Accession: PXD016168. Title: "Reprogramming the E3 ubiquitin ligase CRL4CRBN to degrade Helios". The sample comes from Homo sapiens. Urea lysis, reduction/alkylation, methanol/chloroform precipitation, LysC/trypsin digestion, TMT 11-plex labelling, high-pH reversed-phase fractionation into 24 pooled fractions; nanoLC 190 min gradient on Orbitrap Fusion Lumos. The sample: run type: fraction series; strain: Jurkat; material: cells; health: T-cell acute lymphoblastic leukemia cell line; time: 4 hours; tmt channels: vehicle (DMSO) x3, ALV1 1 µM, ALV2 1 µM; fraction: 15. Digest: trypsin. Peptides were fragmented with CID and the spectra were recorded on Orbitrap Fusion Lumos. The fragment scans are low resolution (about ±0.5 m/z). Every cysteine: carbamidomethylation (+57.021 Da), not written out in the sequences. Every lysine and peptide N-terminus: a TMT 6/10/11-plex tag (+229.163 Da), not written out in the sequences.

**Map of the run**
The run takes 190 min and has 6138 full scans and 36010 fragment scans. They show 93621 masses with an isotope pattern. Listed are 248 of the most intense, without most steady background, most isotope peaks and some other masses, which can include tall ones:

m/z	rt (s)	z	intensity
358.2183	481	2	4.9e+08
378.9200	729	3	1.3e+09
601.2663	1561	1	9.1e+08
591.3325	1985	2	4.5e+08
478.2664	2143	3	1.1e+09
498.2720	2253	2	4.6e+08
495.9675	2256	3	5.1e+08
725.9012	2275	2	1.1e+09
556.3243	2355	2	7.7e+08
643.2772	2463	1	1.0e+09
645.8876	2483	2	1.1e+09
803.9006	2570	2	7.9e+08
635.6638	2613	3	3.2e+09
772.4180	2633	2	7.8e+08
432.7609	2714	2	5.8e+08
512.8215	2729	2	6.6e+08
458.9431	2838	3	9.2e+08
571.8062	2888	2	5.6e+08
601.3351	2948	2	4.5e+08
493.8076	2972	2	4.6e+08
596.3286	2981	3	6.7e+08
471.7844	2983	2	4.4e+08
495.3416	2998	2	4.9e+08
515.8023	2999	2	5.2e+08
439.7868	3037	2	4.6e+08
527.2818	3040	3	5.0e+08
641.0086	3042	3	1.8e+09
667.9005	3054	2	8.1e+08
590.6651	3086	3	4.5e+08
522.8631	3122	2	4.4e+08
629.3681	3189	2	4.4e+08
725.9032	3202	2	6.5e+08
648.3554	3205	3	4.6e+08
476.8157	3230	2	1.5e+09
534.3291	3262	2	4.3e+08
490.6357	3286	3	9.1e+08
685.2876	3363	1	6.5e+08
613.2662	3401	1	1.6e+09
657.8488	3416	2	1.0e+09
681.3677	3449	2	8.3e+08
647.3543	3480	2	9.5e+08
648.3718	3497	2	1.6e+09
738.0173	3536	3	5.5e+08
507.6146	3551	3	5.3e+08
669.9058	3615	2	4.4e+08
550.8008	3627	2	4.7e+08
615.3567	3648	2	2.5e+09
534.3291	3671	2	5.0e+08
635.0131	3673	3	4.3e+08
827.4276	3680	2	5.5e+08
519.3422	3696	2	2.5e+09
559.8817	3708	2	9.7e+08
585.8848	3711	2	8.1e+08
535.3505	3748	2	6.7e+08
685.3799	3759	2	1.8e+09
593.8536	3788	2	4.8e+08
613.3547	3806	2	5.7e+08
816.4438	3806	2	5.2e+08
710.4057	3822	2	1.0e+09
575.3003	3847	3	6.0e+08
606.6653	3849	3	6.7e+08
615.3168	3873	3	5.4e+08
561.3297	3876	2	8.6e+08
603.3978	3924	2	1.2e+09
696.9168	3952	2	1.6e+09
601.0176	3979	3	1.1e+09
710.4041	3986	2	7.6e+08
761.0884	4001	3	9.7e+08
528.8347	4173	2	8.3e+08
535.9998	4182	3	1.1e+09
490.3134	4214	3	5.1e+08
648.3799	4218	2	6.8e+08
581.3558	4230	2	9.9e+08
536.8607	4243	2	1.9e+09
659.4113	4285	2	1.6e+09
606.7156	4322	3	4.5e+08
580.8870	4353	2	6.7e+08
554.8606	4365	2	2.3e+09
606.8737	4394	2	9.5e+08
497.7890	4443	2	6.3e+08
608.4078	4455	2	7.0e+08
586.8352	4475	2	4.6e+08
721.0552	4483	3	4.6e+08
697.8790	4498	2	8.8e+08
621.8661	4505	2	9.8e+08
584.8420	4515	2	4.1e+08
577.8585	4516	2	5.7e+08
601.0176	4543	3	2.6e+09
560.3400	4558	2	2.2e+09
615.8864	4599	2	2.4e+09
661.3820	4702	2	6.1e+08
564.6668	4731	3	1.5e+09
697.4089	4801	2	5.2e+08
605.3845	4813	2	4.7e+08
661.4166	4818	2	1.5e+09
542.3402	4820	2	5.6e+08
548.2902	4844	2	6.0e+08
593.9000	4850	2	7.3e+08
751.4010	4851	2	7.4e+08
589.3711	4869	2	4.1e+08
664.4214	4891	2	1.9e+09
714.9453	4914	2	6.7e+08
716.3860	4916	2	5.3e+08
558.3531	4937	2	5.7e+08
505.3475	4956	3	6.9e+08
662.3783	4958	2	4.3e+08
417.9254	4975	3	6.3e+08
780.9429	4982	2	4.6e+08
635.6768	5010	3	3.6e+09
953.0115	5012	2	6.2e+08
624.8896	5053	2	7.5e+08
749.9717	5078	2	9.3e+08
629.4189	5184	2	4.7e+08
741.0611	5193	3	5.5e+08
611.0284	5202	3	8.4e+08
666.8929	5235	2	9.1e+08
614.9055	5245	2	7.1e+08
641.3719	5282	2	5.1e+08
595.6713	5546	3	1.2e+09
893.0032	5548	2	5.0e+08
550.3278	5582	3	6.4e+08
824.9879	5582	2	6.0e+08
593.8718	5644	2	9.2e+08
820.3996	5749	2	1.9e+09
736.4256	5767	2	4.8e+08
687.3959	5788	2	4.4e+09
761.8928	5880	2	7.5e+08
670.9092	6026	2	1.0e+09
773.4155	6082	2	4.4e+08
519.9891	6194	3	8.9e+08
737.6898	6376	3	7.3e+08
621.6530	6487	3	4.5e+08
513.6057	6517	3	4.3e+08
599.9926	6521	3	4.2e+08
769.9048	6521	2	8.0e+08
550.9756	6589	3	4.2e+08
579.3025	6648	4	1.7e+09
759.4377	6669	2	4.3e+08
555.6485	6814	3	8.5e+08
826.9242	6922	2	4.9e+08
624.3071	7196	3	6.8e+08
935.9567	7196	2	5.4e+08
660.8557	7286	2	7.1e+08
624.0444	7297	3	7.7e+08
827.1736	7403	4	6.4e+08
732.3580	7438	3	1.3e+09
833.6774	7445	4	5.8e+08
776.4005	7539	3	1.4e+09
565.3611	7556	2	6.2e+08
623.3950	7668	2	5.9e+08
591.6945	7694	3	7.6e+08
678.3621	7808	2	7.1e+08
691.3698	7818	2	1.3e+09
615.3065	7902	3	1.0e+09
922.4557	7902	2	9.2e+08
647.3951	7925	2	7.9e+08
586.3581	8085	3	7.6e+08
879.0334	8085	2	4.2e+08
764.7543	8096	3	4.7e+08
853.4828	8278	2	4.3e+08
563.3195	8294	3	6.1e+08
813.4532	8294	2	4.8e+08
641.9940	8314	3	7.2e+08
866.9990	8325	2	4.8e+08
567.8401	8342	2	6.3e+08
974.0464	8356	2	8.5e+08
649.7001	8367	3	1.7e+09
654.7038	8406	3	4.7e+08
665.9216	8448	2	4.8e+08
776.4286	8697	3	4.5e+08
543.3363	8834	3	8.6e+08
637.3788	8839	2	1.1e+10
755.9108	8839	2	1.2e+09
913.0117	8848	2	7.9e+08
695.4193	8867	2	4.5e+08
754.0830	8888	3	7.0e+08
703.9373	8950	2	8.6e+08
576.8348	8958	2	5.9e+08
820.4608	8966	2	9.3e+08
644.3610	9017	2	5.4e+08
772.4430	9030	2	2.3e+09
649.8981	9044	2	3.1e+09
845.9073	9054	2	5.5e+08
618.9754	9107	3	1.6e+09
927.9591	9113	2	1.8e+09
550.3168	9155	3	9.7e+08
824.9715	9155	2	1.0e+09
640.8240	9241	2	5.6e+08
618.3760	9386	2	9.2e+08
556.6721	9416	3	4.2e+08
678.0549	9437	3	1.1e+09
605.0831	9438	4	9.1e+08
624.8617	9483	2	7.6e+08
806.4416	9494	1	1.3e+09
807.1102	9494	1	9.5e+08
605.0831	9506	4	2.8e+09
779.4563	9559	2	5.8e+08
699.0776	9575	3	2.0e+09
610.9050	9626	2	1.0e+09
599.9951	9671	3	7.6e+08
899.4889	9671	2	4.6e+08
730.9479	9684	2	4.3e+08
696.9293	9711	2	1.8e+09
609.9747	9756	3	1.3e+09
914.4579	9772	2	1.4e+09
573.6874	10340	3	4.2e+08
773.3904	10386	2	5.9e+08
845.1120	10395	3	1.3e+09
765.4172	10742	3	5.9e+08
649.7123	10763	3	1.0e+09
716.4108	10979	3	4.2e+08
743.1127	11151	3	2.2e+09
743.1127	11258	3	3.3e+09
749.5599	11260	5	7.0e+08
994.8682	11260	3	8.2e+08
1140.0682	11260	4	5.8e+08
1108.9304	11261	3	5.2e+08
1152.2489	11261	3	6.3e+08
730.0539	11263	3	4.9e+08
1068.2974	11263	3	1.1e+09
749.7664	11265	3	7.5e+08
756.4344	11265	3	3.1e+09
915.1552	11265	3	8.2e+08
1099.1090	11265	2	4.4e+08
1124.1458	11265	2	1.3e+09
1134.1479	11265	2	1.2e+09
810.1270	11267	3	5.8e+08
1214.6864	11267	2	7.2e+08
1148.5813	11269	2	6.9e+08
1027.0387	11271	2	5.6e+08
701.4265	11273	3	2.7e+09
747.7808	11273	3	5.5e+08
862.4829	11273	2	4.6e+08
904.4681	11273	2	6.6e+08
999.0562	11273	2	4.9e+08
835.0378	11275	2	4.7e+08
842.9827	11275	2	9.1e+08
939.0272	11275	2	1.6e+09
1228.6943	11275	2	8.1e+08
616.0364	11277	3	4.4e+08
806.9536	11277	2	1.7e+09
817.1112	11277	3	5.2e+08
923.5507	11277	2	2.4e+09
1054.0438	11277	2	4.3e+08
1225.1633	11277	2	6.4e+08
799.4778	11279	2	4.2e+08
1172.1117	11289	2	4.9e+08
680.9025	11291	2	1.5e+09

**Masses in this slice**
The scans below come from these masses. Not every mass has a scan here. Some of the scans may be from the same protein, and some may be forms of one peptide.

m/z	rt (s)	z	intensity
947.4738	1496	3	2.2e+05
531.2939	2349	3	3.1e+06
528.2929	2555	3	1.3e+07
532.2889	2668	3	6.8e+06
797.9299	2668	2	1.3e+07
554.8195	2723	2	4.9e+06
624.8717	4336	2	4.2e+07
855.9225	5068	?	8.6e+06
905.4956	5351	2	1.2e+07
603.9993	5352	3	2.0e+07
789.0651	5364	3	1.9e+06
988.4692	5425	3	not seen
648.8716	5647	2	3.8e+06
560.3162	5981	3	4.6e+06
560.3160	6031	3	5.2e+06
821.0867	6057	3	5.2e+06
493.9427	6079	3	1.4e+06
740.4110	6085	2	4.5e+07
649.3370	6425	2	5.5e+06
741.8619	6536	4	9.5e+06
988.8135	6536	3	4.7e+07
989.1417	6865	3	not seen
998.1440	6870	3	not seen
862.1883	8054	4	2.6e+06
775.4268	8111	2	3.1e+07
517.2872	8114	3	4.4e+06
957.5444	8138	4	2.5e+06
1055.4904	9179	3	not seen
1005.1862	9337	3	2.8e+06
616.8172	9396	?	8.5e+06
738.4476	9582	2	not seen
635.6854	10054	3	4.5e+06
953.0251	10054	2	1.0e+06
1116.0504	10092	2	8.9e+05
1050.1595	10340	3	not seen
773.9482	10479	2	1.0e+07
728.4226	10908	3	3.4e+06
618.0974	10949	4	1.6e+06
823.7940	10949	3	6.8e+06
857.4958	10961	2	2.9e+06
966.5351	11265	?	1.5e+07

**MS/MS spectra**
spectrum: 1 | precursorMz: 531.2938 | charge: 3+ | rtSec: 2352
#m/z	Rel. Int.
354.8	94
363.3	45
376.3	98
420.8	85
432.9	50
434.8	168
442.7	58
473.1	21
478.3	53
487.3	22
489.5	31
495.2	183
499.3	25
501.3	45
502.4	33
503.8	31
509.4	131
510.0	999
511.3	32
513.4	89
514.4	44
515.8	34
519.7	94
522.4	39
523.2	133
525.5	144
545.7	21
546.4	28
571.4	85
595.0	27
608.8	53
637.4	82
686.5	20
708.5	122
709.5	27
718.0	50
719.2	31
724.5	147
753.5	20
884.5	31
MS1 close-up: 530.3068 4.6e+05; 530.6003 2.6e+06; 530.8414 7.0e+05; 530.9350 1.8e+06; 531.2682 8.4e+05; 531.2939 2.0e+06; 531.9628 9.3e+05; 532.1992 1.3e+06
Candidate: VIEHCSNFK (almost certain)
Source protein: Protein zer-1 homolog (ZER1, Q7Z7L7)
Fragment assignments: 376.3 = y1; 523.2 = y2; 637.4 = y3; 724.5 = y4; 884.5 = y5; 442.7 = y5²⁺; 511.3 = y6²⁺; 571.4 = b3; 708.5 = b4; 354.8 = b4²⁺; 434.8 = b5²⁺; 478.3 = b6²⁺; 608.8 = b8²⁺; 525.5 = prec-H2O³⁺; 709.5 = b4 M+1

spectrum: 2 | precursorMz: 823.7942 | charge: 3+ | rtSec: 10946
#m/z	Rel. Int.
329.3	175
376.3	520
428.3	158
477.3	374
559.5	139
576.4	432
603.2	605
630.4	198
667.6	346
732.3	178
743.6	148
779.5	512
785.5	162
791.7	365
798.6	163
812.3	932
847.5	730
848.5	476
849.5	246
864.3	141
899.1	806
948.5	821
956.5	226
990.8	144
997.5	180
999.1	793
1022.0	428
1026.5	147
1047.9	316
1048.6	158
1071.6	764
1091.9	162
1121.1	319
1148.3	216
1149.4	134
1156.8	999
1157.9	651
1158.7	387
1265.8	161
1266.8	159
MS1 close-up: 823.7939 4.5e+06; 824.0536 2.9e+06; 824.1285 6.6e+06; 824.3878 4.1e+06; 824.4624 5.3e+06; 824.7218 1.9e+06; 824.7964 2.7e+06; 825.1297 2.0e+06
Candidate: VVMALTYEEKPPYAMLR (almost certain)
Source protein: Serine/threonine-protein kinase VRK3 (VRK3, Q8IV63)
Fragment assignments: 847.5 = y7; 603.2 = y8²⁺; 667.6 = y9²⁺; 864.3 = y12²⁺; 576.4 = y12³⁺; 956.5 = y14²⁺; 1022.0 = y15²⁺; 329.3 = b1; 428.3 = b2; 559.5 = b3; 630.4 = b4; 743.6 = b5; 1265.8 = b9; 812.3 = b10²⁺; 990.8 = b13²⁺; 1026.5 = b14²⁺; 1091.9 = b15²⁺; 1148.3 = b16²⁺; 732.3 = y6-H2O or y10²⁺; 848.5 = y7 M+1; 1266.8 = b9 M+1

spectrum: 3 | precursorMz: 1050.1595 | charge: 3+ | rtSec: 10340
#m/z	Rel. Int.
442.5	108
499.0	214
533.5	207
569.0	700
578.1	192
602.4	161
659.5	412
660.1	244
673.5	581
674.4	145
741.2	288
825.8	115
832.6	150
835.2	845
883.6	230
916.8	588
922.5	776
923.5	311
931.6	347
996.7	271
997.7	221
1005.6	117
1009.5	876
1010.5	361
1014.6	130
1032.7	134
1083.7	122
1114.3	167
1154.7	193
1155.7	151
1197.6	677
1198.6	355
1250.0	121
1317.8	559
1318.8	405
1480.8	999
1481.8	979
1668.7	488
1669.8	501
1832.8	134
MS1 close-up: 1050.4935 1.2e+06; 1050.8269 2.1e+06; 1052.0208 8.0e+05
Candidate: DSVAAPLLSAYYPDCVGMSPSCTSTNR (almost certain)
Source protein: Lysine-specific histone demethylase 2 (KDM1B, Q8NB78)
Fragment assignments: 922.5 = y8; 1009.5 = y9; 1197.6 = y11; 1668.7 = y15; 835.2 = y15²⁺; 916.8 = y16²⁺; 602.4 = b4; 673.5 = b5; 883.6 = b7; 442.5 = b7²⁺; 996.7 = b8; 499.0 = b8²⁺; 1083.7 = b9; 1154.7 = b10; 578.1 = b10²⁺; 1317.8 = b11; 659.5 = b11²⁺; 1480.8 = b12; 741.2 = b12²⁺; 1114.3 = b19²⁺; 674.4 = b5 M+1; 923.5 = y8 M+1; 1010.5 = y9 M+1; 1155.7 = b10 M+1; 1198.6 = y11 M+1; 1318.8 = b11 M+1; 1481.8 = b12 M+1; 1669.8 = y15 M+1

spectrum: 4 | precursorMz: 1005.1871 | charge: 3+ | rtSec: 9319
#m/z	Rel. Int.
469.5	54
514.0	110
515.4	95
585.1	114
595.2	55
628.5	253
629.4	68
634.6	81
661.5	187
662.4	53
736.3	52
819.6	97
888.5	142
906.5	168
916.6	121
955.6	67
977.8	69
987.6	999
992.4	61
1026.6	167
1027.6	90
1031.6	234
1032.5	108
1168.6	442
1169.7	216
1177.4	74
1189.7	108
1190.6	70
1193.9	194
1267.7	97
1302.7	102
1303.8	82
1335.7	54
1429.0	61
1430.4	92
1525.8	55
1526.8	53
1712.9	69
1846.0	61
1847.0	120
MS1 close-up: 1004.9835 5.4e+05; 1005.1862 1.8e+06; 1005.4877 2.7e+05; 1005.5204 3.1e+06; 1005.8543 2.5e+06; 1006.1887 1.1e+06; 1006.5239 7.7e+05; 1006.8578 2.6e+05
Candidate: DLGLPTEAYISVEEVHDD(-18.01)GTPTSK (more likely than not) or DLGLPTEAYISVEEVHD(-18.01)DGTPTSK (less likely)
The peaks do not settle the modification site.
Source protein: 26S proteasome non-ATPase regulatory subunit 7 (PSMD7, P51665)
Fragment assignments for the leading candidate: 661.5 = y4; 819.6 = y6; 916.6 = y7; 1031.6 = y8; 1168.6 = y9; 585.1 = y9²⁺; 1267.7 = y10; 634.6 = y10²⁺; 1525.8 = y12; 1193.9 = y20²⁺; 1335.7 = y23²⁺; 515.4 = b3; 628.5 = b4; 955.6 = b7; 1026.6 = b8; 514.0 = b8²⁺; 1189.7 = b9; 1302.7 = b10; 1846.0 = b15; 992.4 = b16²⁺; 1177.4 = b20²⁺; 629.4 = b4 M+1; 662.4 = y4 M+1; 1027.6 = b8 M+1; 1032.5 = y8 M+1; 1169.7 = y9 M+1; 1190.6 = b9 M+1; 1303.8 = b10 M+1; 1526.8 = y12 M+1

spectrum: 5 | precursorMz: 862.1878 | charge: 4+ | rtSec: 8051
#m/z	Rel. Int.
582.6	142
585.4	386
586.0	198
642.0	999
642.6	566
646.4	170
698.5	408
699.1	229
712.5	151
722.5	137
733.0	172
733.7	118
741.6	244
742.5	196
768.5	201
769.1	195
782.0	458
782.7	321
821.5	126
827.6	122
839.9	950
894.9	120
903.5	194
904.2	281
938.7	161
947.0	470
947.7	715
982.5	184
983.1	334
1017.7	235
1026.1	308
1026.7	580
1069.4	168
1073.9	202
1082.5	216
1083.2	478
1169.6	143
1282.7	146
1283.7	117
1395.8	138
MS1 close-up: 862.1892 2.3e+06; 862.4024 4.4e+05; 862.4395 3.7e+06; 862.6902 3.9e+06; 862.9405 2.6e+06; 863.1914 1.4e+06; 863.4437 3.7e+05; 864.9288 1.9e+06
Candidate: YYGQN(+0.98)GQQILSASQDGTLQSFSTVHEK (about even) or YYGQ(+0.98)NGQQILSASQDGTLQSFSTVHEK (less likely)
The peaks do not settle the modification site.
Source protein: WD repeat-containing protein 36 (WDR36, Q8NI36), if the peptide is right
Fragment assignments for the leading candidate: 642.6 = y3; 582.6 = y8²⁺; 646.4 = y9²⁺; 782.0 = y12²⁺; 839.9 = y13²⁺; 903.5 = y14²⁺; 947.0 = y15²⁺; 982.5 = y16²⁺; 1026.1 = y17²⁺; 1082.5 = y18²⁺; 722.5 = y18³⁺; 1169.6 = b8; 1282.7 = b9; 1395.8 = b10; 1073.9 = y18-H2O²⁺; 1069.4 = b18-H2O²⁺; 585.4 = a3; 741.6 = y4 or b4; 1283.7 = b9 M+1

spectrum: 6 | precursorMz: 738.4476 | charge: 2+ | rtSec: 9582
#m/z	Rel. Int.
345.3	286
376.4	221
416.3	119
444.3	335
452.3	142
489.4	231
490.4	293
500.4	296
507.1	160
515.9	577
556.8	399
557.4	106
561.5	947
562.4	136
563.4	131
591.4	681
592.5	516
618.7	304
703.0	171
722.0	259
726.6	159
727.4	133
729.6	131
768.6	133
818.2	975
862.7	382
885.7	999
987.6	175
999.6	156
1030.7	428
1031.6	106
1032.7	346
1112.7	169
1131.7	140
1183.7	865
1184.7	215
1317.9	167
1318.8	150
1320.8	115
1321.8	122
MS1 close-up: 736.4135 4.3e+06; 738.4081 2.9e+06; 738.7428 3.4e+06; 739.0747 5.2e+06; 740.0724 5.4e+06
Candidate: DVFPGIELK (almost certain)
Source protein: Cytoplasmic dynein 2 heavy chain 1 (DYNC2H1, Q8NCM8)
Fragment assignments: 376.4 = y1; 489.4 = y2; 885.7 = y6; 1032.7 = y7; 1131.7 = y8; 345.3 = b1; 444.3 = b2; 591.4 = b3; 987.6 = b7; 557.4 = y8-H2O²⁺; 416.3 = a2; 729.6 = prec-H2O²⁺

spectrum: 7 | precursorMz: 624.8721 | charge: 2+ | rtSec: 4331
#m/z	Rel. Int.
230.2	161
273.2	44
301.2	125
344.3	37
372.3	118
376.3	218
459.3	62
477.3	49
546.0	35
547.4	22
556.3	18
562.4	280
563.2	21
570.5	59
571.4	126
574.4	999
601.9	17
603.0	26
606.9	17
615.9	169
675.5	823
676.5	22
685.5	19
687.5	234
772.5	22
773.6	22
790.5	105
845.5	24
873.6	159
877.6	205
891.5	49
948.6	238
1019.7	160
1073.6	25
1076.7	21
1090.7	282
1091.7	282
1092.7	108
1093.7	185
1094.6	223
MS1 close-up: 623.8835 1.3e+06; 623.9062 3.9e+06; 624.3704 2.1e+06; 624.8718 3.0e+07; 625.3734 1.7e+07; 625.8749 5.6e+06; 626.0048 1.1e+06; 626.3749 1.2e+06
Candidate: AASDIWK (almost certain)
Source protein: Chromosome alignment-maintaining phosphoprotein 1 (CHAMP1, Q96JM3)
Fragment assignments: 376.3 = y1; 562.4 = y2; 675.5 = y3; 790.5 = y4; 877.6 = y5; 948.6 = y6; 301.2 = b1; 372.3 = b2; 459.3 = b3; 574.4 = b4; 687.5 = b5; 873.6 = b6; 772.5 = y4-H2O; 273.2 = a1; 344.3 = a2; 845.5 = a6; 615.9 = prec-H2O²⁺; 563.2 = y2 M+1; 676.5 = y3 M+1

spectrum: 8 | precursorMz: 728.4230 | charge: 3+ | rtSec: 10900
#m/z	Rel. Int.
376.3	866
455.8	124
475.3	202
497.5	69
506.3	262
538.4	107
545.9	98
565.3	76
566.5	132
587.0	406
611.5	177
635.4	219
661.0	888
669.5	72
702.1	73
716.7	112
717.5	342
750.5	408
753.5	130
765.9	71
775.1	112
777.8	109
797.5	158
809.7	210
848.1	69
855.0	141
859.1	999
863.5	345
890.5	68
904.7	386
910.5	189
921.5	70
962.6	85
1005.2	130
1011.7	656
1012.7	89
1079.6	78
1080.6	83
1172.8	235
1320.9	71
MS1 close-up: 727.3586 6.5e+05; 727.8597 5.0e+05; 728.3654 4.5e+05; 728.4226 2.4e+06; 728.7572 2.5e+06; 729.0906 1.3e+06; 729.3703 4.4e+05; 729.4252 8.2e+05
Candidate: EPNVQLTPLVIDCVK (almost certain)
Source protein: CST complex subunit CTC1 (CTC1, Q2NKJ3)
Fragment assignments: 376.3 = y1; 475.3 = y2; 635.4 = y3; 750.5 = y4; 863.5 = y5; 962.6 = y6; 538.4 = y7²⁺; 1172.8 = y8; 587.0 = y8²⁺; 669.5 = b4; 797.5 = b5; 910.5 = b6; 455.8 = b6²⁺; 1011.7 = b7; 506.3 = b7²⁺; 611.5 = b9²⁺; 1320.9 = b10; 661.0 = b10²⁺; 717.5 = b11²⁺; 775.1 = b12²⁺; 855.0 = b13²⁺; 904.7 = b14²⁺; 497.5 = b7-H2O²⁺; 545.9 = b8-H2O²⁺; 765.9 = b12-H2O²⁺; 1012.7 = b7 M+1

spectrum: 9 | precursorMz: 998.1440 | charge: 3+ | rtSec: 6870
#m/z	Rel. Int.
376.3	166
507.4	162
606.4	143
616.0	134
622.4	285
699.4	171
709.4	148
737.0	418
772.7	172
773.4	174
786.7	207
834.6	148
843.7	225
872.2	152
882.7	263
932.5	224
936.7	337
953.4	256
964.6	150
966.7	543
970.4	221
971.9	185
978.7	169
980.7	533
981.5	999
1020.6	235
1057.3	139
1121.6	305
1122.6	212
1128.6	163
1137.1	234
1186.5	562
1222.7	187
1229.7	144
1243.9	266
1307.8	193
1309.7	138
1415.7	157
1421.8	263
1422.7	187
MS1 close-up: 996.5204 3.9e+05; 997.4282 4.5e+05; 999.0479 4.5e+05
Candidate: HTQENCETWGVNGETGT(+27.99)LVDMK (more likely than not) or HTQENCETWGVNGET(+27.99)GTLVDMK (less likely)
The peaks do not settle the modification site.
Source protein: T-complex protein 1 subunit gamma (CCT3, P49368)
Fragment assignments for the leading candidate: 376.3 = y1; 507.4 = y2; 622.4 = y3; 834.6 = y5; 1020.6 = y7; 1121.6 = y8; 1307.8 = y10; 1421.8 = y11; 882.7 = y14²⁺; 1128.6 = b7; 1229.7 = b8; 1415.7 = b9; 737.0 = b10²⁺; 786.7 = b11²⁺; 843.7 = b12²⁺; 872.2 = b13²⁺; 936.7 = b14²⁺; 1186.5 = b19²⁺; 1243.9 = b20²⁺; 981.5 = b6-H2O; 1122.6 = y8 M+1; 1422.7 = y11 M+1

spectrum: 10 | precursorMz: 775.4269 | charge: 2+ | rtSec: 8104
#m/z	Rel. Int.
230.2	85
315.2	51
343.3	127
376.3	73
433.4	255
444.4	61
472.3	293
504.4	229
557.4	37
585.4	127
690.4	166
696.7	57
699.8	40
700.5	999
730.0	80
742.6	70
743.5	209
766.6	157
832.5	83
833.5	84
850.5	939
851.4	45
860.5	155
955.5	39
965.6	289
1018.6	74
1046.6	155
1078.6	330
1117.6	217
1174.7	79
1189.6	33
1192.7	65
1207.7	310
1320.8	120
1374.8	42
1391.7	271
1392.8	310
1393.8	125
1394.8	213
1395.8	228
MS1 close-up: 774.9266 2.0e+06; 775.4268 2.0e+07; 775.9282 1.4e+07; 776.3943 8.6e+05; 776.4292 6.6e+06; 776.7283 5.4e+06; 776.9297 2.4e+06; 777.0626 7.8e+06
Candidate: LELDCWAGK (almost certain)
Source protein: Set1/Ash2 histone methyltransferase complex subunit ASH2 (ASH2L, Q9UBL3)
Fragment assignments: 376.3 = y1; 433.4 = y2; 504.4 = y3; 690.4 = y4; 850.5 = y5; 965.6 = y6; 1078.6 = y7; 1207.7 = y8; 343.3 = b1; 472.3 = b2; 585.4 = b3; 700.5 = b4; 860.5 = b5; 1046.6 = b6; 1117.6 = b7; 1174.7 = b8; 833.5 = y5-NH3; 1189.6 = y8-H2O; 315.2 = a1; 444.4 = a2; 557.4 = a3; 1018.6 = a6; 832.5 = a5 or y5-H2O; 766.6 = prec-H2O²⁺; 851.4 = y5 M+1

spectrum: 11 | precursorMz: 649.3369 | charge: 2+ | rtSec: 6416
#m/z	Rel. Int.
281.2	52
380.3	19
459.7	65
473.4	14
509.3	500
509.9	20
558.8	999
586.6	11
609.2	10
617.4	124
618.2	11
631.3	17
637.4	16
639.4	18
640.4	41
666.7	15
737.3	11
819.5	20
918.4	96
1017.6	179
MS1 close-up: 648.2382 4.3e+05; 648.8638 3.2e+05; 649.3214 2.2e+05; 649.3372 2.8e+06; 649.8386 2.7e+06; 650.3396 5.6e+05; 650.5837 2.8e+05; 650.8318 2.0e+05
Candidate: TNDQMVVVY (highly likely)
Source protein: 26S proteasome non-ATPase regulatory subunit 7 (PSMD7, P51665)
Fragment assignments: 281.2 = y2; 380.3 = y3; 819.5 = b5; 918.4 = b6; 1017.6 = b7; 640.4 = prec-H2O²⁺

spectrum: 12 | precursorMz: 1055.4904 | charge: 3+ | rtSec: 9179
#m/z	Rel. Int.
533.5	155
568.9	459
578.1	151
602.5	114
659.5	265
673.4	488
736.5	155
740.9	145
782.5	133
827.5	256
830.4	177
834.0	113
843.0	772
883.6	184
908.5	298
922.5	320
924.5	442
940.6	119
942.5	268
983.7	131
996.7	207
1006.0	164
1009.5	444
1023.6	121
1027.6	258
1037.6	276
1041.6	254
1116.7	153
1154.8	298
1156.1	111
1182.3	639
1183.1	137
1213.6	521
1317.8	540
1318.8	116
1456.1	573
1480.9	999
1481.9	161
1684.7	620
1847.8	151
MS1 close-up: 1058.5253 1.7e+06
Against scan 3, the neutral mass is about 15.99 Da heavier. The peaks in common include scan 3's b8, b10, b10²⁺, b11²⁺, b12, b12²⁺, y8 and y9. Moved by the same mass, divided by the ion's charge: that scan's y11 to 1213.6, y15 to 1684.7, y15²⁺ to 843.0, y16²⁺ to 924.5.
Candidate: DSVAAPLLSAYYPDCVGM(+15.99)SPSCTSTNR (almost certain)
Source protein: Lysine-specific histone demethylase 2 (KDM1B, Q8NB78)
Fragment assignments: 922.5 = y8; 1009.5 = y9; 1213.6 = y11; 1684.7 = y15; 843.0 = y15²⁺; 1847.8 = y16; 924.5 = y16²⁺; 1006.0 = y17²⁺; 1041.6 = y18²⁺; 602.5 = b4; 673.4 = b5; 883.6 = b7; 996.7 = b8; 1154.8 = b10; 578.1 = b10²⁺; 659.5 = b11²⁺; 1480.9 = b12; 740.9 = b12²⁺; 834.0 = y15-H2O²⁺; 1317.8 = b11 or y24²⁺; 1481.9 = b12 M+1

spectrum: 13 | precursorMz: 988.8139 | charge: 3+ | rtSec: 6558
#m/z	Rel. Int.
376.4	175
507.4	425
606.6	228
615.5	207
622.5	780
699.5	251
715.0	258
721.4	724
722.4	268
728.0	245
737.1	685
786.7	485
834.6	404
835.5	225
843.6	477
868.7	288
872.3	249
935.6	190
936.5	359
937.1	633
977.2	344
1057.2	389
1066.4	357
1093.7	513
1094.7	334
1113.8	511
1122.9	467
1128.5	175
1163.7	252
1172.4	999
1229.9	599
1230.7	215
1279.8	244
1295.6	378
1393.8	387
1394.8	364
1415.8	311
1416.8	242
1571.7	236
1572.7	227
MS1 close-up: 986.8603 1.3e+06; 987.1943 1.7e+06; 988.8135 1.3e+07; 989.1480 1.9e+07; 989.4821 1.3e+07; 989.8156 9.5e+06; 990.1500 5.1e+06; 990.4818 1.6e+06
Candidate: HTQENCETWGVNGETGTLVDMK (almost certain)
Source protein: T-complex protein 1 subunit gamma (CCT3, P49368)
Fragment assignments: 376.4 = y1; 507.4 = y2; 622.5 = y3; 721.4 = y4; 834.6 = y5; 935.6 = y6; 1093.7 = y8; 1279.8 = y10; 1393.8 = y11; 868.7 = y14²⁺; 1128.5 = b7; 615.5 = b8²⁺; 1415.8 = b9; 737.1 = b10²⁺; 1571.7 = b11; 786.7 = b11²⁺; 843.6 = b12²⁺; 872.3 = b13²⁺; 936.5 = b14²⁺; 1066.4 = b17²⁺; 1122.9 = b18²⁺; 1172.4 = b19²⁺; 1229.9 = b20²⁺; 606.6 = b8-H2O²⁺; 699.5 = b9-H2O²⁺; 728.0 = b10-H2O²⁺; 1057.2 = b17-H2O²⁺; 1113.8 = b18-H2O²⁺; 722.4 = y4 M+1; 835.5 = y5 M+1; 1094.7 = y8 M+1; 1394.8 = y11 M+1; 1416.8 = b9 M+1; 1572.7 = b11 M+1

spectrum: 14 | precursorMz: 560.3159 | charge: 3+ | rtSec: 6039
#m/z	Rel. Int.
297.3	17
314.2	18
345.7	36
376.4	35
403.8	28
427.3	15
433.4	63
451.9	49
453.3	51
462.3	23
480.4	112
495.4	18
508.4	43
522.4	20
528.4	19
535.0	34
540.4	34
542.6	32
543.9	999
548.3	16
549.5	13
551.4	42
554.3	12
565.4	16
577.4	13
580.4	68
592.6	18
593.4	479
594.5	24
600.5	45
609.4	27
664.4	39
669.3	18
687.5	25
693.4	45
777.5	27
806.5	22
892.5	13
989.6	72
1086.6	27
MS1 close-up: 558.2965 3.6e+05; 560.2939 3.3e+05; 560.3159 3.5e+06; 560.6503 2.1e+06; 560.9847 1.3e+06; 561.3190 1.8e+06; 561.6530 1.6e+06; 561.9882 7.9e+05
Candidate: LHLPPDLSDTVSR (almost certain)
Source protein: Elongator complex protein 4 (ELP4, Q96EB1)
Fragment assignments: 462.3 = y4; 577.4 = y5; 664.4 = y6; 777.5 = y7; 892.5 = y8; 989.6 = y9; 1086.6 = y10; 543.9 = y10²⁺; 480.4 = b2; 593.4 = b3; 345.7 = b4²⁺; 451.9 = b6²⁺; 508.4 = b7²⁺; 609.4 = b9²⁺; 535.0 = y10-H2O²⁺; 594.5 = b3 M+1

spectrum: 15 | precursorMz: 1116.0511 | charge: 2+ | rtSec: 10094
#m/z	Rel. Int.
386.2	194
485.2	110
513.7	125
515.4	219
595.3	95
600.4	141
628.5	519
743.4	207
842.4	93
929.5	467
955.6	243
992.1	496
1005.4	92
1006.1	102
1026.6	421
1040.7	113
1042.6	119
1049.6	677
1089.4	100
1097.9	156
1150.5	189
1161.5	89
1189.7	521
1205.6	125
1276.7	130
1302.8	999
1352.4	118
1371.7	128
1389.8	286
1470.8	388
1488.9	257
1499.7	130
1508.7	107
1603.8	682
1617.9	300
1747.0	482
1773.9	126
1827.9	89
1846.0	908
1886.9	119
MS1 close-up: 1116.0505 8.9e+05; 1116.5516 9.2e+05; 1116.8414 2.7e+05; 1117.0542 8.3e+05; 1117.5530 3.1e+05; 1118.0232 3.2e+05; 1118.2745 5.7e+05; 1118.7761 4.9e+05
Candidate: DLGLPTEAYISVEEVHDD (almost certain)
Source protein: 26S proteasome non-ATPase regulatory subunit 7 (PSMD7, P51665)
Fragment assignments: 386.2 = y3; 485.2 = y4; 743.4 = y6; 842.4 = y7; 929.5 = y8; 1042.6 = y9; 1205.6 = y10; 1276.7 = y11; 1603.8 = y14; 1773.9 = y16; 1886.9 = y17; 515.4 = b3; 628.5 = b4; 955.6 = b7; 1026.6 = b8; 1189.7 = b9; 1302.8 = b10; 1389.8 = b11; 1488.9 = b12; 1617.9 = b13; 1747.0 = b14; 1846.0 = b15; 992.1 = b16²⁺; 1049.6 = b17²⁺; 1371.7 = b11-H2O; 1470.8 = b12-H2O; 1827.9 = b15-H2O; 600.4 = a4

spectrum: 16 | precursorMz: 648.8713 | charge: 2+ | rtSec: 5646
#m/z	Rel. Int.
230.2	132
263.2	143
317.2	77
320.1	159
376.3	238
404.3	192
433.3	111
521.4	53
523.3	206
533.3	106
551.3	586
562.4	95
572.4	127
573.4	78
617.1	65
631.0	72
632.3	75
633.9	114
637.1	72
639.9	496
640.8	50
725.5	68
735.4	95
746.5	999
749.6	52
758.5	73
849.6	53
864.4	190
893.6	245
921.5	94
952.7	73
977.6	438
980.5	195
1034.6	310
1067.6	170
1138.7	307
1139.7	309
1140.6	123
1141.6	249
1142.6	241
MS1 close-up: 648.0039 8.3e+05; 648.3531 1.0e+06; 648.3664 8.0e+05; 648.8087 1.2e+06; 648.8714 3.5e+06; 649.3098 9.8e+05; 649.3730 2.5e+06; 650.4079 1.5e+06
Candidate: SSFPSWK (almost certain)
Source protein: CST complex subunit CTC1 (CTC1, Q2NKJ3)
Fragment assignments: 562.4 = y2; 746.5 = y4; 893.6 = y5; 980.5 = y6; 317.2 = b1; 404.3 = b2; 551.3 = b3; 735.4 = b5; 921.5 = b6; 632.3 = y3-NH3; 533.3 = b3-H2O; 523.3 = a3; 376.3 = a2 or y1; 639.9 = prec-H2O²⁺

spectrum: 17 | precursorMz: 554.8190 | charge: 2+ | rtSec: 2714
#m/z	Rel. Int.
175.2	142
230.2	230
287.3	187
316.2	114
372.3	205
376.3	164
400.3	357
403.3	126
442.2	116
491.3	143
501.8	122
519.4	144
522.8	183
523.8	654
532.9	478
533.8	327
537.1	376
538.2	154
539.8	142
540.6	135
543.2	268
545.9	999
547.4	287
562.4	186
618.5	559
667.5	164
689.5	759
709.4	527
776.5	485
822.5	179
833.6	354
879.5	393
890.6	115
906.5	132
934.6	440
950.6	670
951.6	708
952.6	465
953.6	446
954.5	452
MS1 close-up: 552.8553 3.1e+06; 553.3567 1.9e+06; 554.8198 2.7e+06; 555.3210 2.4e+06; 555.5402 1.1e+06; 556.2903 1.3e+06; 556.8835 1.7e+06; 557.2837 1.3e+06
Candidate: GLFAASGTR (almost certain)
Source protein: E3 ubiquitin-protein ligase RLIM (RLIM, Q9NVW2)
Fragment assignments: 175.2 = y1; 491.3 = y5; 562.4 = y6; 709.4 = y7; 822.5 = y8; 287.3 = b1; 400.3 = b2; 547.4 = b3; 618.5 = b4; 689.5 = b5; 776.5 = b6; 833.6 = b7; 934.6 = b8; 316.2 = y3-NH3; 372.3 = a2; 519.4 = a3; 906.5 = a8; 545.9 = prec-H2O²⁺

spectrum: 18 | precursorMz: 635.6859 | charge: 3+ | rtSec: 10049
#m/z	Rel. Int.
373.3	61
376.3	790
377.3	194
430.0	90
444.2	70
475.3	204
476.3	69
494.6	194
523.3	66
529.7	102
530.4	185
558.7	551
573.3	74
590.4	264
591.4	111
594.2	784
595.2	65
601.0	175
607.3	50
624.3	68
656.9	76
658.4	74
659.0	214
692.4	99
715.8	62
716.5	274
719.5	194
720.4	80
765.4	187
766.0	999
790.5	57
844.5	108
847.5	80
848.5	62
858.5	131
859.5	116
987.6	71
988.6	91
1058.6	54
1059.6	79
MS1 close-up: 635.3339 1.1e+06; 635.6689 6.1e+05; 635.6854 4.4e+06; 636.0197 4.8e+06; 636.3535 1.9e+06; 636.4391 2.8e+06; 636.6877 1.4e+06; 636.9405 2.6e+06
Candidate: ALEMAIEAGAEDVK (almost certain)
Source protein: Translational activator of cytochrome c oxidase 1 (TACO1, Q9BSH4)
Fragment assignments: 376.3 = y1; 475.3 = y2; 590.4 = y3; 719.5 = y4; 790.5 = y5; 847.5 = y6; 858.5 = b6; 987.6 = b7; 494.6 = b7²⁺; 1058.6 = b8; 529.7 = b8²⁺; 558.7 = b9²⁺; 594.2 = b10²⁺; 658.4 = b11²⁺; 715.8 = b12²⁺; 765.4 = b13²⁺; 573.3 = y3-NH3; 607.3 = y10-H2O²⁺; 377.3 = y1 M+1; 476.3 = y2 M+1; 591.4 = y3 M+1; 720.4 = y4 M+1

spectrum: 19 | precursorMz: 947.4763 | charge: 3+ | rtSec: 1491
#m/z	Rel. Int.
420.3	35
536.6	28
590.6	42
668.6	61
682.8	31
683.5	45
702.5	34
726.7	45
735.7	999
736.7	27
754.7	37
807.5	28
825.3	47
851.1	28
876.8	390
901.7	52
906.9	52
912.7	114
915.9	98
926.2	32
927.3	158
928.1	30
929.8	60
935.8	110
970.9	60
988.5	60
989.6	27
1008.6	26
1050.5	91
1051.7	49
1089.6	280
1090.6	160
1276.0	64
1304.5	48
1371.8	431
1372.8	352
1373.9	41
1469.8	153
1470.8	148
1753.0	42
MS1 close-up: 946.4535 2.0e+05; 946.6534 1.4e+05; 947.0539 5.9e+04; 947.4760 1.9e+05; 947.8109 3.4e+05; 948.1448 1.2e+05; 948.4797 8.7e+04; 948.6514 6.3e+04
Candidate: AQTTAQASTPGQPPPQPQAPSHAAGQS (highly likely)
Source protein: E1A-binding protein p400 (EP400, Q96L91)
Fragment assignments: 1050.5 = y11; 1469.8 = y15; 735.7 = y15²⁺; 876.8 = y18²⁺; 927.3 = y19²⁺; 702.5 = b5; 901.7 = b7; 988.5 = b8; 1089.6 = b9; 1371.8 = b12; 1008.6 = b18²⁺; 1276.0 = b24²⁺; 1304.5 = b25²⁺; 807.5 = y9-H2O; 935.8 = b17-H2O²⁺; 989.6 = b8 M+1; 1051.7 = y11 M+1; 1090.6 = b9 M+1; 1470.8 = y15 M+1

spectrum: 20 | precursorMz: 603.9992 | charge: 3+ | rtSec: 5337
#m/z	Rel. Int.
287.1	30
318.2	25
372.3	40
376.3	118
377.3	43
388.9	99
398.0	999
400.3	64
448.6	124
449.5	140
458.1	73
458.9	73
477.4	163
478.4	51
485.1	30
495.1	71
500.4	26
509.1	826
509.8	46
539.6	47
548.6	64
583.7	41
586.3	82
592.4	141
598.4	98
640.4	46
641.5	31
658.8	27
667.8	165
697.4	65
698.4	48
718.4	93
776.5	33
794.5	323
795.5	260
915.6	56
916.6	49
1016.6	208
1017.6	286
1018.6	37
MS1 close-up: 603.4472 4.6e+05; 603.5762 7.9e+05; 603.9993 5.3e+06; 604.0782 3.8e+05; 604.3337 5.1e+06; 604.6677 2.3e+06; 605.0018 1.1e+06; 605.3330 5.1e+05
Candidate: VEPCSLTPGYTK (almost certain)
Source protein: Elongator complex protein 4 (ELP4, Q96EB1)
Fragment assignments: 376.3 = y1; 477.4 = y2; 640.4 = y3; 794.5 = y5; 398.0 = y5²⁺; 448.6 = y6²⁺; 915.6 = b6; 1016.6 = b7; 509.1 = b7²⁺; 586.3 = b9²⁺; 776.5 = y5-H2O; 449.5 = b6-H2O²⁺; 667.8 = b10²⁺ or y10-H2O²⁺; 598.4 = prec-H2O³⁺; 377.3 = y1 M+1; 478.4 = y2 M+1

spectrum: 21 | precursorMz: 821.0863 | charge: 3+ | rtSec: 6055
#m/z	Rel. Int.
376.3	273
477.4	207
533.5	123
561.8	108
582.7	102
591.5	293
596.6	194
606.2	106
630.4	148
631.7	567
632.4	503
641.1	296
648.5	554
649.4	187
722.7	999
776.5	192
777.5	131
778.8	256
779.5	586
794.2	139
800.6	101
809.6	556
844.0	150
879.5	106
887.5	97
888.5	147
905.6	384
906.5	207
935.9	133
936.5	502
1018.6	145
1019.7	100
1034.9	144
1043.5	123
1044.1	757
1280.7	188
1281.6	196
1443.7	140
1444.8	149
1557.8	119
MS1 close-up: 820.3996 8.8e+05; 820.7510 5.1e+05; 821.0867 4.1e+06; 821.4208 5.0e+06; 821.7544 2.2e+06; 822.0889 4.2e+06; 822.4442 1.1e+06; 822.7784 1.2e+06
Candidate: M(+15.99)GVFAQADGSAYIEQGNTK (almost certain)
Source protein: Exosome complex component RRP41 (EXOSC4, Q9NPD3)
Fragment assignments: 376.3 = y1; 477.4 = y2; 591.5 = y3; 648.5 = y4; 776.5 = y5; 905.6 = y6; 1018.6 = y7; 533.5 = b3; 879.5 = b6; 561.8 = b9²⁺; 1280.7 = b11; 641.1 = b11²⁺; 1443.7 = b12; 722.7 = b12²⁺; 778.8 = b13²⁺; 935.9 = b16²⁺; 630.4 = y4-H2O; 887.5 = y6-H2O; 888.5 = y6-NH3; 596.6 = b10-H2O²⁺; 1043.5 = b18²⁺ or y18²⁺; 649.4 = y4 M+1; 906.5 = y6 M+1; 1019.7 = y7 M+1; 1444.8 = b12 M+1

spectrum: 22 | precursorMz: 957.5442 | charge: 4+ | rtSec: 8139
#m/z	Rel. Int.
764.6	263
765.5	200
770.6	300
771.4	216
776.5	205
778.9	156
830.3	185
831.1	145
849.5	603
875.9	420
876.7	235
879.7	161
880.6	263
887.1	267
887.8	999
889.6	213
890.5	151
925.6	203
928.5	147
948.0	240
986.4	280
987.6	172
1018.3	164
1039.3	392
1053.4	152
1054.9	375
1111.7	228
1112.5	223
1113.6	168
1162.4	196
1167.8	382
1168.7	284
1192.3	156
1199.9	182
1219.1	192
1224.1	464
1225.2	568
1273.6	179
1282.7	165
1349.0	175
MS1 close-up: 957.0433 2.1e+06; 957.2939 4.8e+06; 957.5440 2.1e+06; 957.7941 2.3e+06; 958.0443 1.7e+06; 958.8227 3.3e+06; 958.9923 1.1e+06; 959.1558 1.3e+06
Candidate: no confident match

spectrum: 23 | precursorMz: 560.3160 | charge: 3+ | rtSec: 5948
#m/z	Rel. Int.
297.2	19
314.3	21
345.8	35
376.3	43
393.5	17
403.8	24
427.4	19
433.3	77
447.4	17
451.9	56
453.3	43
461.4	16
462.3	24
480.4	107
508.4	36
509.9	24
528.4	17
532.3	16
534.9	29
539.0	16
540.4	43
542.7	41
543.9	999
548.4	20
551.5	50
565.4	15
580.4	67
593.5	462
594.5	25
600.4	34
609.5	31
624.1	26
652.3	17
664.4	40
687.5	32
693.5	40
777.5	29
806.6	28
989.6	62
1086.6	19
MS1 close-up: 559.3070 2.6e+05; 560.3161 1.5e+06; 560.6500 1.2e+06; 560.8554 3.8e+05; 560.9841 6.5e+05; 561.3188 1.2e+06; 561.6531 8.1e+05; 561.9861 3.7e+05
Same precursor as scan 14, but 2 min earlier. Recurring here: scan 14's b6²⁺, b7²⁺, b9²⁺, y6, y7, y9, y10 and y10²⁺.
Candidate: LHLPPDLSDTVSR (almost certain)
Source protein: Elongator complex protein 4 (ELP4, Q96EB1)
Fragment assignments: 664.4 = y6; 777.5 = y7; 989.6 = y9; 1086.6 = y10; 543.9 = y10²⁺; 480.4 = b2; 593.5 = b3; 345.8 = b4²⁺; 451.9 = b6²⁺; 508.4 = b7²⁺; 609.5 = b9²⁺; 534.9 = y10-H2O²⁺; 594.5 = b3 M+1

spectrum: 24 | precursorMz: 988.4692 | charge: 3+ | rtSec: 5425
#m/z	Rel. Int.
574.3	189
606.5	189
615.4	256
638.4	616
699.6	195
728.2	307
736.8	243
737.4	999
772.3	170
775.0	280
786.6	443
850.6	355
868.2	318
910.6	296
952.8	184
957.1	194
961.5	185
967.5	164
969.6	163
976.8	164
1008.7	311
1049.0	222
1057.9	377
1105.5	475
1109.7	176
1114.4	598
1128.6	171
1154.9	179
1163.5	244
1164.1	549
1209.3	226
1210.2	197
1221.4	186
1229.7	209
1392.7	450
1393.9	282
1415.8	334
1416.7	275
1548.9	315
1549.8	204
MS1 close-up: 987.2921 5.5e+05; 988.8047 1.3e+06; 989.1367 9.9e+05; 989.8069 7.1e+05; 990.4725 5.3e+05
Relative to scan 13, this peptide measures about 1.03 Da lighter. Shared peaks include that scan's b7, b8²⁺, b9 and b11²⁺.
Candidate: HTQENCETWGVN(-17.03)GETGTLVDM(+15.99)K (more likely than not)
Source protein: T-complex protein 1 subunit gamma (CCT3, P49368), if the peptide is right
Fragment assignments: 638.4 = y3; 737.4 = y4; 850.6 = y5; 1008.7 = y7; 1109.7 = y8; 1392.7 = y11; 1548.9 = y13; 775.0 = y13²⁺; 868.2 = y14²⁺; 1128.6 = b7; 1229.7 = b8; 615.4 = b8²⁺; 1415.8 = b9; 786.6 = b11²⁺; 1057.9 = b17²⁺; 1114.4 = b18²⁺; 1163.5 = b19²⁺; 1221.4 = b20²⁺; 969.6 = b15-H2O²⁺; 1393.9 = y11 M+1; 1416.7 = b9 M+1; 1549.8 = y13 M+1

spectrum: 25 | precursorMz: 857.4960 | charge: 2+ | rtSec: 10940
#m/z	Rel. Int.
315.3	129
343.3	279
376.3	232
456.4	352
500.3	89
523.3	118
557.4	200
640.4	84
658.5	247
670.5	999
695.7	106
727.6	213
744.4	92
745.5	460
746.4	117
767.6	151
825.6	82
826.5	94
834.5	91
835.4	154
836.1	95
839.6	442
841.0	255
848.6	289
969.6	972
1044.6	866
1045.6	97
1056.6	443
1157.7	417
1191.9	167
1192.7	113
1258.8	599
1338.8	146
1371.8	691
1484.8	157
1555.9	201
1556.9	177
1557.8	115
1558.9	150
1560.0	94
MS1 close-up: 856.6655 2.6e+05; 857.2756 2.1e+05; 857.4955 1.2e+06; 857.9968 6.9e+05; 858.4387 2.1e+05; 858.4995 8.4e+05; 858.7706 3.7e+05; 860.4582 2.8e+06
Candidate: ILTTSPSDFFK (almost certain)
Source protein: Mitochondrial inner membrane protease subunit 1 (IMMP1L, Q96LU5)
Fragment assignments: 376.3 = y1; 523.3 = y2; 670.5 = y3; 969.6 = y6; 1056.6 = y7; 1157.7 = y8; 1258.8 = y9; 1371.8 = y10; 343.3 = b1; 456.4 = b2; 557.4 = b3; 658.5 = b4; 745.5 = b5; 1044.6 = b8; 1338.8 = b10; 640.4 = b4-H2O; 727.6 = b5-H2O; 315.3 = a1; 848.6 = prec-H2O²⁺; 746.4 = b5 M+1; 1045.6 = b8 M+1

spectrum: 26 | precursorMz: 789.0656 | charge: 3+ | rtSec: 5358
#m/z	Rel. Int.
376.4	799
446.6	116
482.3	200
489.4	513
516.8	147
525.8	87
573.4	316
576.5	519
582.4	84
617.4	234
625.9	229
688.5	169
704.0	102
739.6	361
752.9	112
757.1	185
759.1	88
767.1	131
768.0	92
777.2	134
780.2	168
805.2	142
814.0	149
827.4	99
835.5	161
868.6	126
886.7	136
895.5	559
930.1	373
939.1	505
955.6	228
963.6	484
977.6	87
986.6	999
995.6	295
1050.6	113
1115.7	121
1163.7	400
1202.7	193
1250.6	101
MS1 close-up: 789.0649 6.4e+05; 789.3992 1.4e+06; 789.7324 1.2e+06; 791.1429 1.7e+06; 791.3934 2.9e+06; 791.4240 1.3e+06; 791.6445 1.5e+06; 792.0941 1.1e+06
Candidate: NSSVAM(+15.99)GASLSCSEYSLK (almost certain)
Source protein: Copper homeostasis protein cutC homolog (CUTC, Q9NTM9)
Fragment assignments: 376.4 = y1; 489.4 = y2; 576.5 = y3; 739.6 = y4; 868.6 = y5; 955.6 = y6; 1115.7 = y7; 1202.7 = y8; 617.4 = b4; 688.5 = b5; 835.5 = b6; 963.6 = b8; 482.3 = b8²⁺; 1050.6 = b9; 525.8 = b9²⁺; 1163.7 = b10; 582.4 = b10²⁺; 1250.6 = b11; 625.9 = b11²⁺; 814.0 = b14²⁺; 895.5 = b15²⁺; 939.1 = b16²⁺; 995.6 = b17²⁺; 757.1 = y12-H2O²⁺; 516.8 = b9-H2O²⁺; 573.4 = b10-H2O²⁺; 805.2 = b14-H2O²⁺; 886.7 = b15-H2O²⁺; 930.1 = b16-H2O²⁺; 986.6 = b17-H2O²⁺

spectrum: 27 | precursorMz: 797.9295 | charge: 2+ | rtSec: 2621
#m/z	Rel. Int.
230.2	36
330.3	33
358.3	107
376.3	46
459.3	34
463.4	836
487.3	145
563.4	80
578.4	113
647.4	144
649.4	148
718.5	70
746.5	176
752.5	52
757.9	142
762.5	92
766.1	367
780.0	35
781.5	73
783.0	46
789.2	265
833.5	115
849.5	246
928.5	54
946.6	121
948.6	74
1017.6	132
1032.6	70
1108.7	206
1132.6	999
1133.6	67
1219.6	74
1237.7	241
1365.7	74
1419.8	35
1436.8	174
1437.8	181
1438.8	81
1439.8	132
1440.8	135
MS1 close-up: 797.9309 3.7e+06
Candidate: QECVSLADSK (almost certain)
Source protein: E3 ubiquitin-protein ligase DTX3L (DTX3L, Q8TDB6)
Fragment assignments: 376.3 = y1; 463.4 = y2; 578.4 = y3; 649.4 = y4; 762.5 = y5; 849.5 = y6; 948.6 = y7; 1108.7 = y8; 1237.7 = y9; 358.3 = b1; 487.3 = b2; 647.4 = b3; 746.5 = b4; 833.5 = b5; 946.6 = b6; 1017.6 = b7; 1132.6 = b8; 1219.6 = b9; 928.5 = b6-H2O; 330.3 = a1; 459.3 = a2; 718.5 = a4; 789.2 = prec-H2O²⁺; 1133.6 = b8 M+1

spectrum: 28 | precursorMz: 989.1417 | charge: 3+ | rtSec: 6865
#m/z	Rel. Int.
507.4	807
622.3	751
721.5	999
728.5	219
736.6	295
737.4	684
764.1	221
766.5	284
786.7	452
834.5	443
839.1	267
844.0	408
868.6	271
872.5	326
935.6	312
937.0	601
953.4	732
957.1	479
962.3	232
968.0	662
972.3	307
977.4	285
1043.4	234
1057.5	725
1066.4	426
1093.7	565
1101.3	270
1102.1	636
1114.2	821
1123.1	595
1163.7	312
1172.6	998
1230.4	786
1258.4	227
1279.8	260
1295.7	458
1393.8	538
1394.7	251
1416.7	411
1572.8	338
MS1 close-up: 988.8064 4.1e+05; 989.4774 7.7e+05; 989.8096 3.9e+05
Relative to scan 13, the neutral mass is about 0.98 Da heavier. Recurring here: scan 13's b19²⁺, y2, y3, y4, y5, y6, y8 and y10.
Candidate: HTQENCETWGVN(+0.98)GETGTLVDMK (about even) or HTQEN(+0.98)CETWGVNGETGTLVDMK (less likely) or HTQ(+0.98)ENCETWGVNGETGTLVDMK (less likely)
The peaks do not settle the modification site.
Source protein: T-complex protein 1 subunit gamma (CCT3, P49368)
Fragment assignments for the leading candidate: 507.4 = y2; 622.3 = y3; 721.5 = y4; 834.5 = y5; 935.6 = y6; 1093.7 = y8; 1279.8 = y10; 786.7 = b11²⁺; 844.0 = b12²⁺; 872.5 = b13²⁺; 937.0 = b14²⁺; 1066.4 = b17²⁺; 1123.1 = b18²⁺; 1172.6 = b19²⁺; 1230.4 = b20²⁺; 1295.7 = b21²⁺

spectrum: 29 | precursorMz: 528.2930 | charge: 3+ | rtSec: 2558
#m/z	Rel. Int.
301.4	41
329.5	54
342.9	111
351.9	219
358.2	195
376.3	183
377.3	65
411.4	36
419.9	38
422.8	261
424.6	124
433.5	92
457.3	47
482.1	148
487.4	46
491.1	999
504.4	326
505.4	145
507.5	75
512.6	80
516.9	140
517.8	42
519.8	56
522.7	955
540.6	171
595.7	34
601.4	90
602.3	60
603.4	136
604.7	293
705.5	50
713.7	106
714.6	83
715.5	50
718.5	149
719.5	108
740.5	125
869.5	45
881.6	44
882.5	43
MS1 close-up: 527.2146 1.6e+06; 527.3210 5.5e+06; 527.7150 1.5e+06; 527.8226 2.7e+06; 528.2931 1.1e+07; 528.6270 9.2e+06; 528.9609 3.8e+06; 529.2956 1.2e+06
Candidate: SFHTYDVQK (almost certain)
Source protein: WD repeat-containing protein 36 (WDR36, Q8NI36)
Fragment assignments: 376.3 = y1; 504.4 = y2; 603.4 = y3; 718.5 = y4; 881.6 = y5; 601.4 = b3; 301.4 = b3²⁺; 351.9 = b4²⁺; 433.5 = b5²⁺; 491.1 = b6²⁺; 540.6 = b7²⁺; 604.7 = b8²⁺; 358.2 = y1-H2O; 487.4 = y2-NH3; 342.9 = b4-H2O²⁺; 522.7 = prec-H2O³⁺; 377.3 = y1 M+1; 505.4 = y2 M+1

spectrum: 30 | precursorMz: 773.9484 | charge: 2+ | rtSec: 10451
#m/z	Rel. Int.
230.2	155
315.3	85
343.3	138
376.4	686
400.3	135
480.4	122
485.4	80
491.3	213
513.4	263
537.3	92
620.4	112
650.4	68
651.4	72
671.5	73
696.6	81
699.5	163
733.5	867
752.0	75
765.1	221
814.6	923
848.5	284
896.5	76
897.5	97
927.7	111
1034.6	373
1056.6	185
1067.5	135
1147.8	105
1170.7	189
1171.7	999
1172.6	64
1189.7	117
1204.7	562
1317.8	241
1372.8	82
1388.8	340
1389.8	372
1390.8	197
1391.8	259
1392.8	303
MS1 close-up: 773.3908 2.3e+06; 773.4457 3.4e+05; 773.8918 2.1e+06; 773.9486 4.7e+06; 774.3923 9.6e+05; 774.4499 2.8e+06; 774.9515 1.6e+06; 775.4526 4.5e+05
Candidate: IGLWDLEDK (almost certain)
Source protein: WD repeat-containing protein 36 (WDR36, Q8NI36)
Fragment assignments: 376.4 = y1; 491.3 = y2; 620.4 = y3; 733.5 = y4; 848.5 = y5; 1034.6 = y6; 1147.8 = y7; 1204.7 = y8; 343.3 = b1; 400.3 = b2; 513.4 = b3; 699.5 = b4; 814.6 = b5; 927.7 = b6; 1056.6 = b7; 1171.7 = b8; 315.3 = a1; 485.4 = a3; 671.5 = a4; 765.1 = prec-H2O²⁺; 1172.6 = b8 M+1

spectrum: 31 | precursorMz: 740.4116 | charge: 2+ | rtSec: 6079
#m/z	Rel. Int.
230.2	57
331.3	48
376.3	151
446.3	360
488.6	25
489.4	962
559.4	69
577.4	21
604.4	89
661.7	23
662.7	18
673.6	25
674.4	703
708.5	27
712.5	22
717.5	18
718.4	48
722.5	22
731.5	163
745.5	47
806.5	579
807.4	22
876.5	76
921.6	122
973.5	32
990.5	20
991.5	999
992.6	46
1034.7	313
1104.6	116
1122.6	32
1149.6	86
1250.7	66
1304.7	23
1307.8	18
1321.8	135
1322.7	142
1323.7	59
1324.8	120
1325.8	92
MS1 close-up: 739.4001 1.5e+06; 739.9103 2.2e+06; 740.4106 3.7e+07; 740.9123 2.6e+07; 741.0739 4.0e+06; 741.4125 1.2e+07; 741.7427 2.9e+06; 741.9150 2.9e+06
Candidate: TDLDAMDIK (almost certain)
Source protein: Chromosome alignment-maintaining phosphoprotein 1 (CHAMP1, Q96JM3)
Fragment assignments: 376.3 = y1; 489.4 = y2; 604.4 = y3; 806.5 = y5; 921.6 = y6; 1034.7 = y7; 1149.6 = y8; 331.3 = b1; 446.3 = b2; 559.4 = b3; 674.4 = b4; 745.5 = b5; 876.5 = b6; 991.5 = b7; 1104.6 = b8; 718.4 = y4-NH3; 973.5 = b7-H2O; 731.5 = prec-H2O²⁺; 807.4 = y5 M+1; 992.6 = b7 M+1

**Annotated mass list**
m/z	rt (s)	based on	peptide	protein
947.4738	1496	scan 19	AQTTAQASTPGQPPPQPQAPSHAAGQS	EP400
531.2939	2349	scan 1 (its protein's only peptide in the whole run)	VIEHCSNFK	ZER1 (rests on one peptide)
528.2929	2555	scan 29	SFHTYDVQK	WDR36
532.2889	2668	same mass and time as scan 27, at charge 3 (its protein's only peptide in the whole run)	QECVSLADSK	DTX3L (rests on one peptide)
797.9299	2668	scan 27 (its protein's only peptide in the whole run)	QECVSLADSK	DTX3L (rests on one peptide)
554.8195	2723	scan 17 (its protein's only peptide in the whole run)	GLFAASGTR	RLIM (rests on one peptide)
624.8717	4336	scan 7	AASDIWK	CHAMP1
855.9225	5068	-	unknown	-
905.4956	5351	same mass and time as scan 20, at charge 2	VEPCSLTPGYTK	ELP4
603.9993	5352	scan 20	VEPCSLTPGYTK	ELP4
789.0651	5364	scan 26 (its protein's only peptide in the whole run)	NSSVAM(+15.99)GASLSCSEYSLK	CUTC (rests on one peptide)
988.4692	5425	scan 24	HTQENCETWGVN(-17.03)GETGTLVDM(+15.99)K (uncertain)	CCT3, if the peptide is right
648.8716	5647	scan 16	SSFPSWK	CTC1
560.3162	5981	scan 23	LHLPPDLSDTVSR	ELP4
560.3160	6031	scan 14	LHLPPDLSDTVSR	ELP4
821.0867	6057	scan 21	M(+15.99)GVFAQADGSAYIEQGNTK	EXOSC4
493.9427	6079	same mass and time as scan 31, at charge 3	TDLDAMDIK	CHAMP1
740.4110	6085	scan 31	TDLDAMDIK	CHAMP1
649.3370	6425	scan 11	TNDQMVVVY	PSMD7
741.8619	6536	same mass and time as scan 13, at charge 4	HTQENCETWGVNGETGTLVDMK	CCT3
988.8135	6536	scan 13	HTQENCETWGVNGETGTLVDMK	CCT3
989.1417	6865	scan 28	HTQENCETWGVN(+0.98)GETGTLVDMK (site uncertain)	CCT3
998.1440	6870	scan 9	HTQENCETWGVNGETGT(+27.99)LVDMK (site uncertain)	CCT3
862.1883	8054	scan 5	YYGQN(+0.98)GQQILSASQDGTLQSFSTVHEK (uncertain)	WDR36, if the peptide is right
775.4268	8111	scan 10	LELDCWAGK	ASH2L
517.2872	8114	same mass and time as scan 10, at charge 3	LELDCWAGK	ASH2L
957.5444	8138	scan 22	unknown	-
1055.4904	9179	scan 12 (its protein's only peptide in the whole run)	DSVAAPLLSAYYPDCVGM(+15.99)SPSCTSTNR	KDM1B (rests on one peptide)
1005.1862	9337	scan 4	DLGLPTEAYISVEEVHDD(-18.01)GTPTSK (site uncertain)	PSMD7
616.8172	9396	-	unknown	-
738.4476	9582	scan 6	DVFPGIELK	DYNC2H1
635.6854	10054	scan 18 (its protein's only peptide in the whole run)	ALEMAIEAGAEDVK	TACO1 (rests on one peptide)
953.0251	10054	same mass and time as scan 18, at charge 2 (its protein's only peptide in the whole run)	ALEMAIEAGAEDVK	TACO1 (rests on one peptide)
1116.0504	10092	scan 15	DLGLPTEAYISVEEVHDD	PSMD7
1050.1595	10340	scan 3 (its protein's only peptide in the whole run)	DSVAAPLLSAYYPDCVGMSPSCTSTNR	KDM1B (rests on one peptide)
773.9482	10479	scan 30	IGLWDLEDK	WDR36
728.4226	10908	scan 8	EPNVQLTPLVIDCVK	CTC1
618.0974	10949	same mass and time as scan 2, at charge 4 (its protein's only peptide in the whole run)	VVMALTYEEKPPYAMLR	VRK3 (rests on one peptide)
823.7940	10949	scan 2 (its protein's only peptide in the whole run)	VVMALTYEEKPPYAMLR	VRK3 (rests on one peptide)
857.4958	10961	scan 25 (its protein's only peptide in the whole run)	ILTTSPSDFFK	IMMP1L (rests on one peptide)
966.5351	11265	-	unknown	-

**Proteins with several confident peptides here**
- Scans 4, 11 and 15: 3 peptides of 26S proteasome non-ATPase regulatory subunit 7 (PSMD7, P51665). These scans cover residues 130-153 and 253-261 of its 324 residues.
- Scans 7 and 31: 2 peptides of Chromosome alignment-maintaining phosphoprotein 1 (CHAMP1, Q96JM3). These scans cover residues 510-516 and 639-647 of its 812 residues.
- Scans 8 and 16: 2 peptides of CST complex subunit CTC1 (CTC1, Q2NKJ3). These scans cover residues 33-47 and 667-673 of its 1217 residues.
- Scans 14, 20 and 23: 2 peptides of Elongator complex protein 4 (ELP4, Q96EB1). These scans cover residues 215-226 and 383-395 of its 424 residues.
- Scans 29 and 30: 2 peptides of WD repeat-containing protein 36 (WDR36, Q8NI36). These scans cover residues 49-57 and 258-266 of its 895 residues. Scan 5 may belong here too.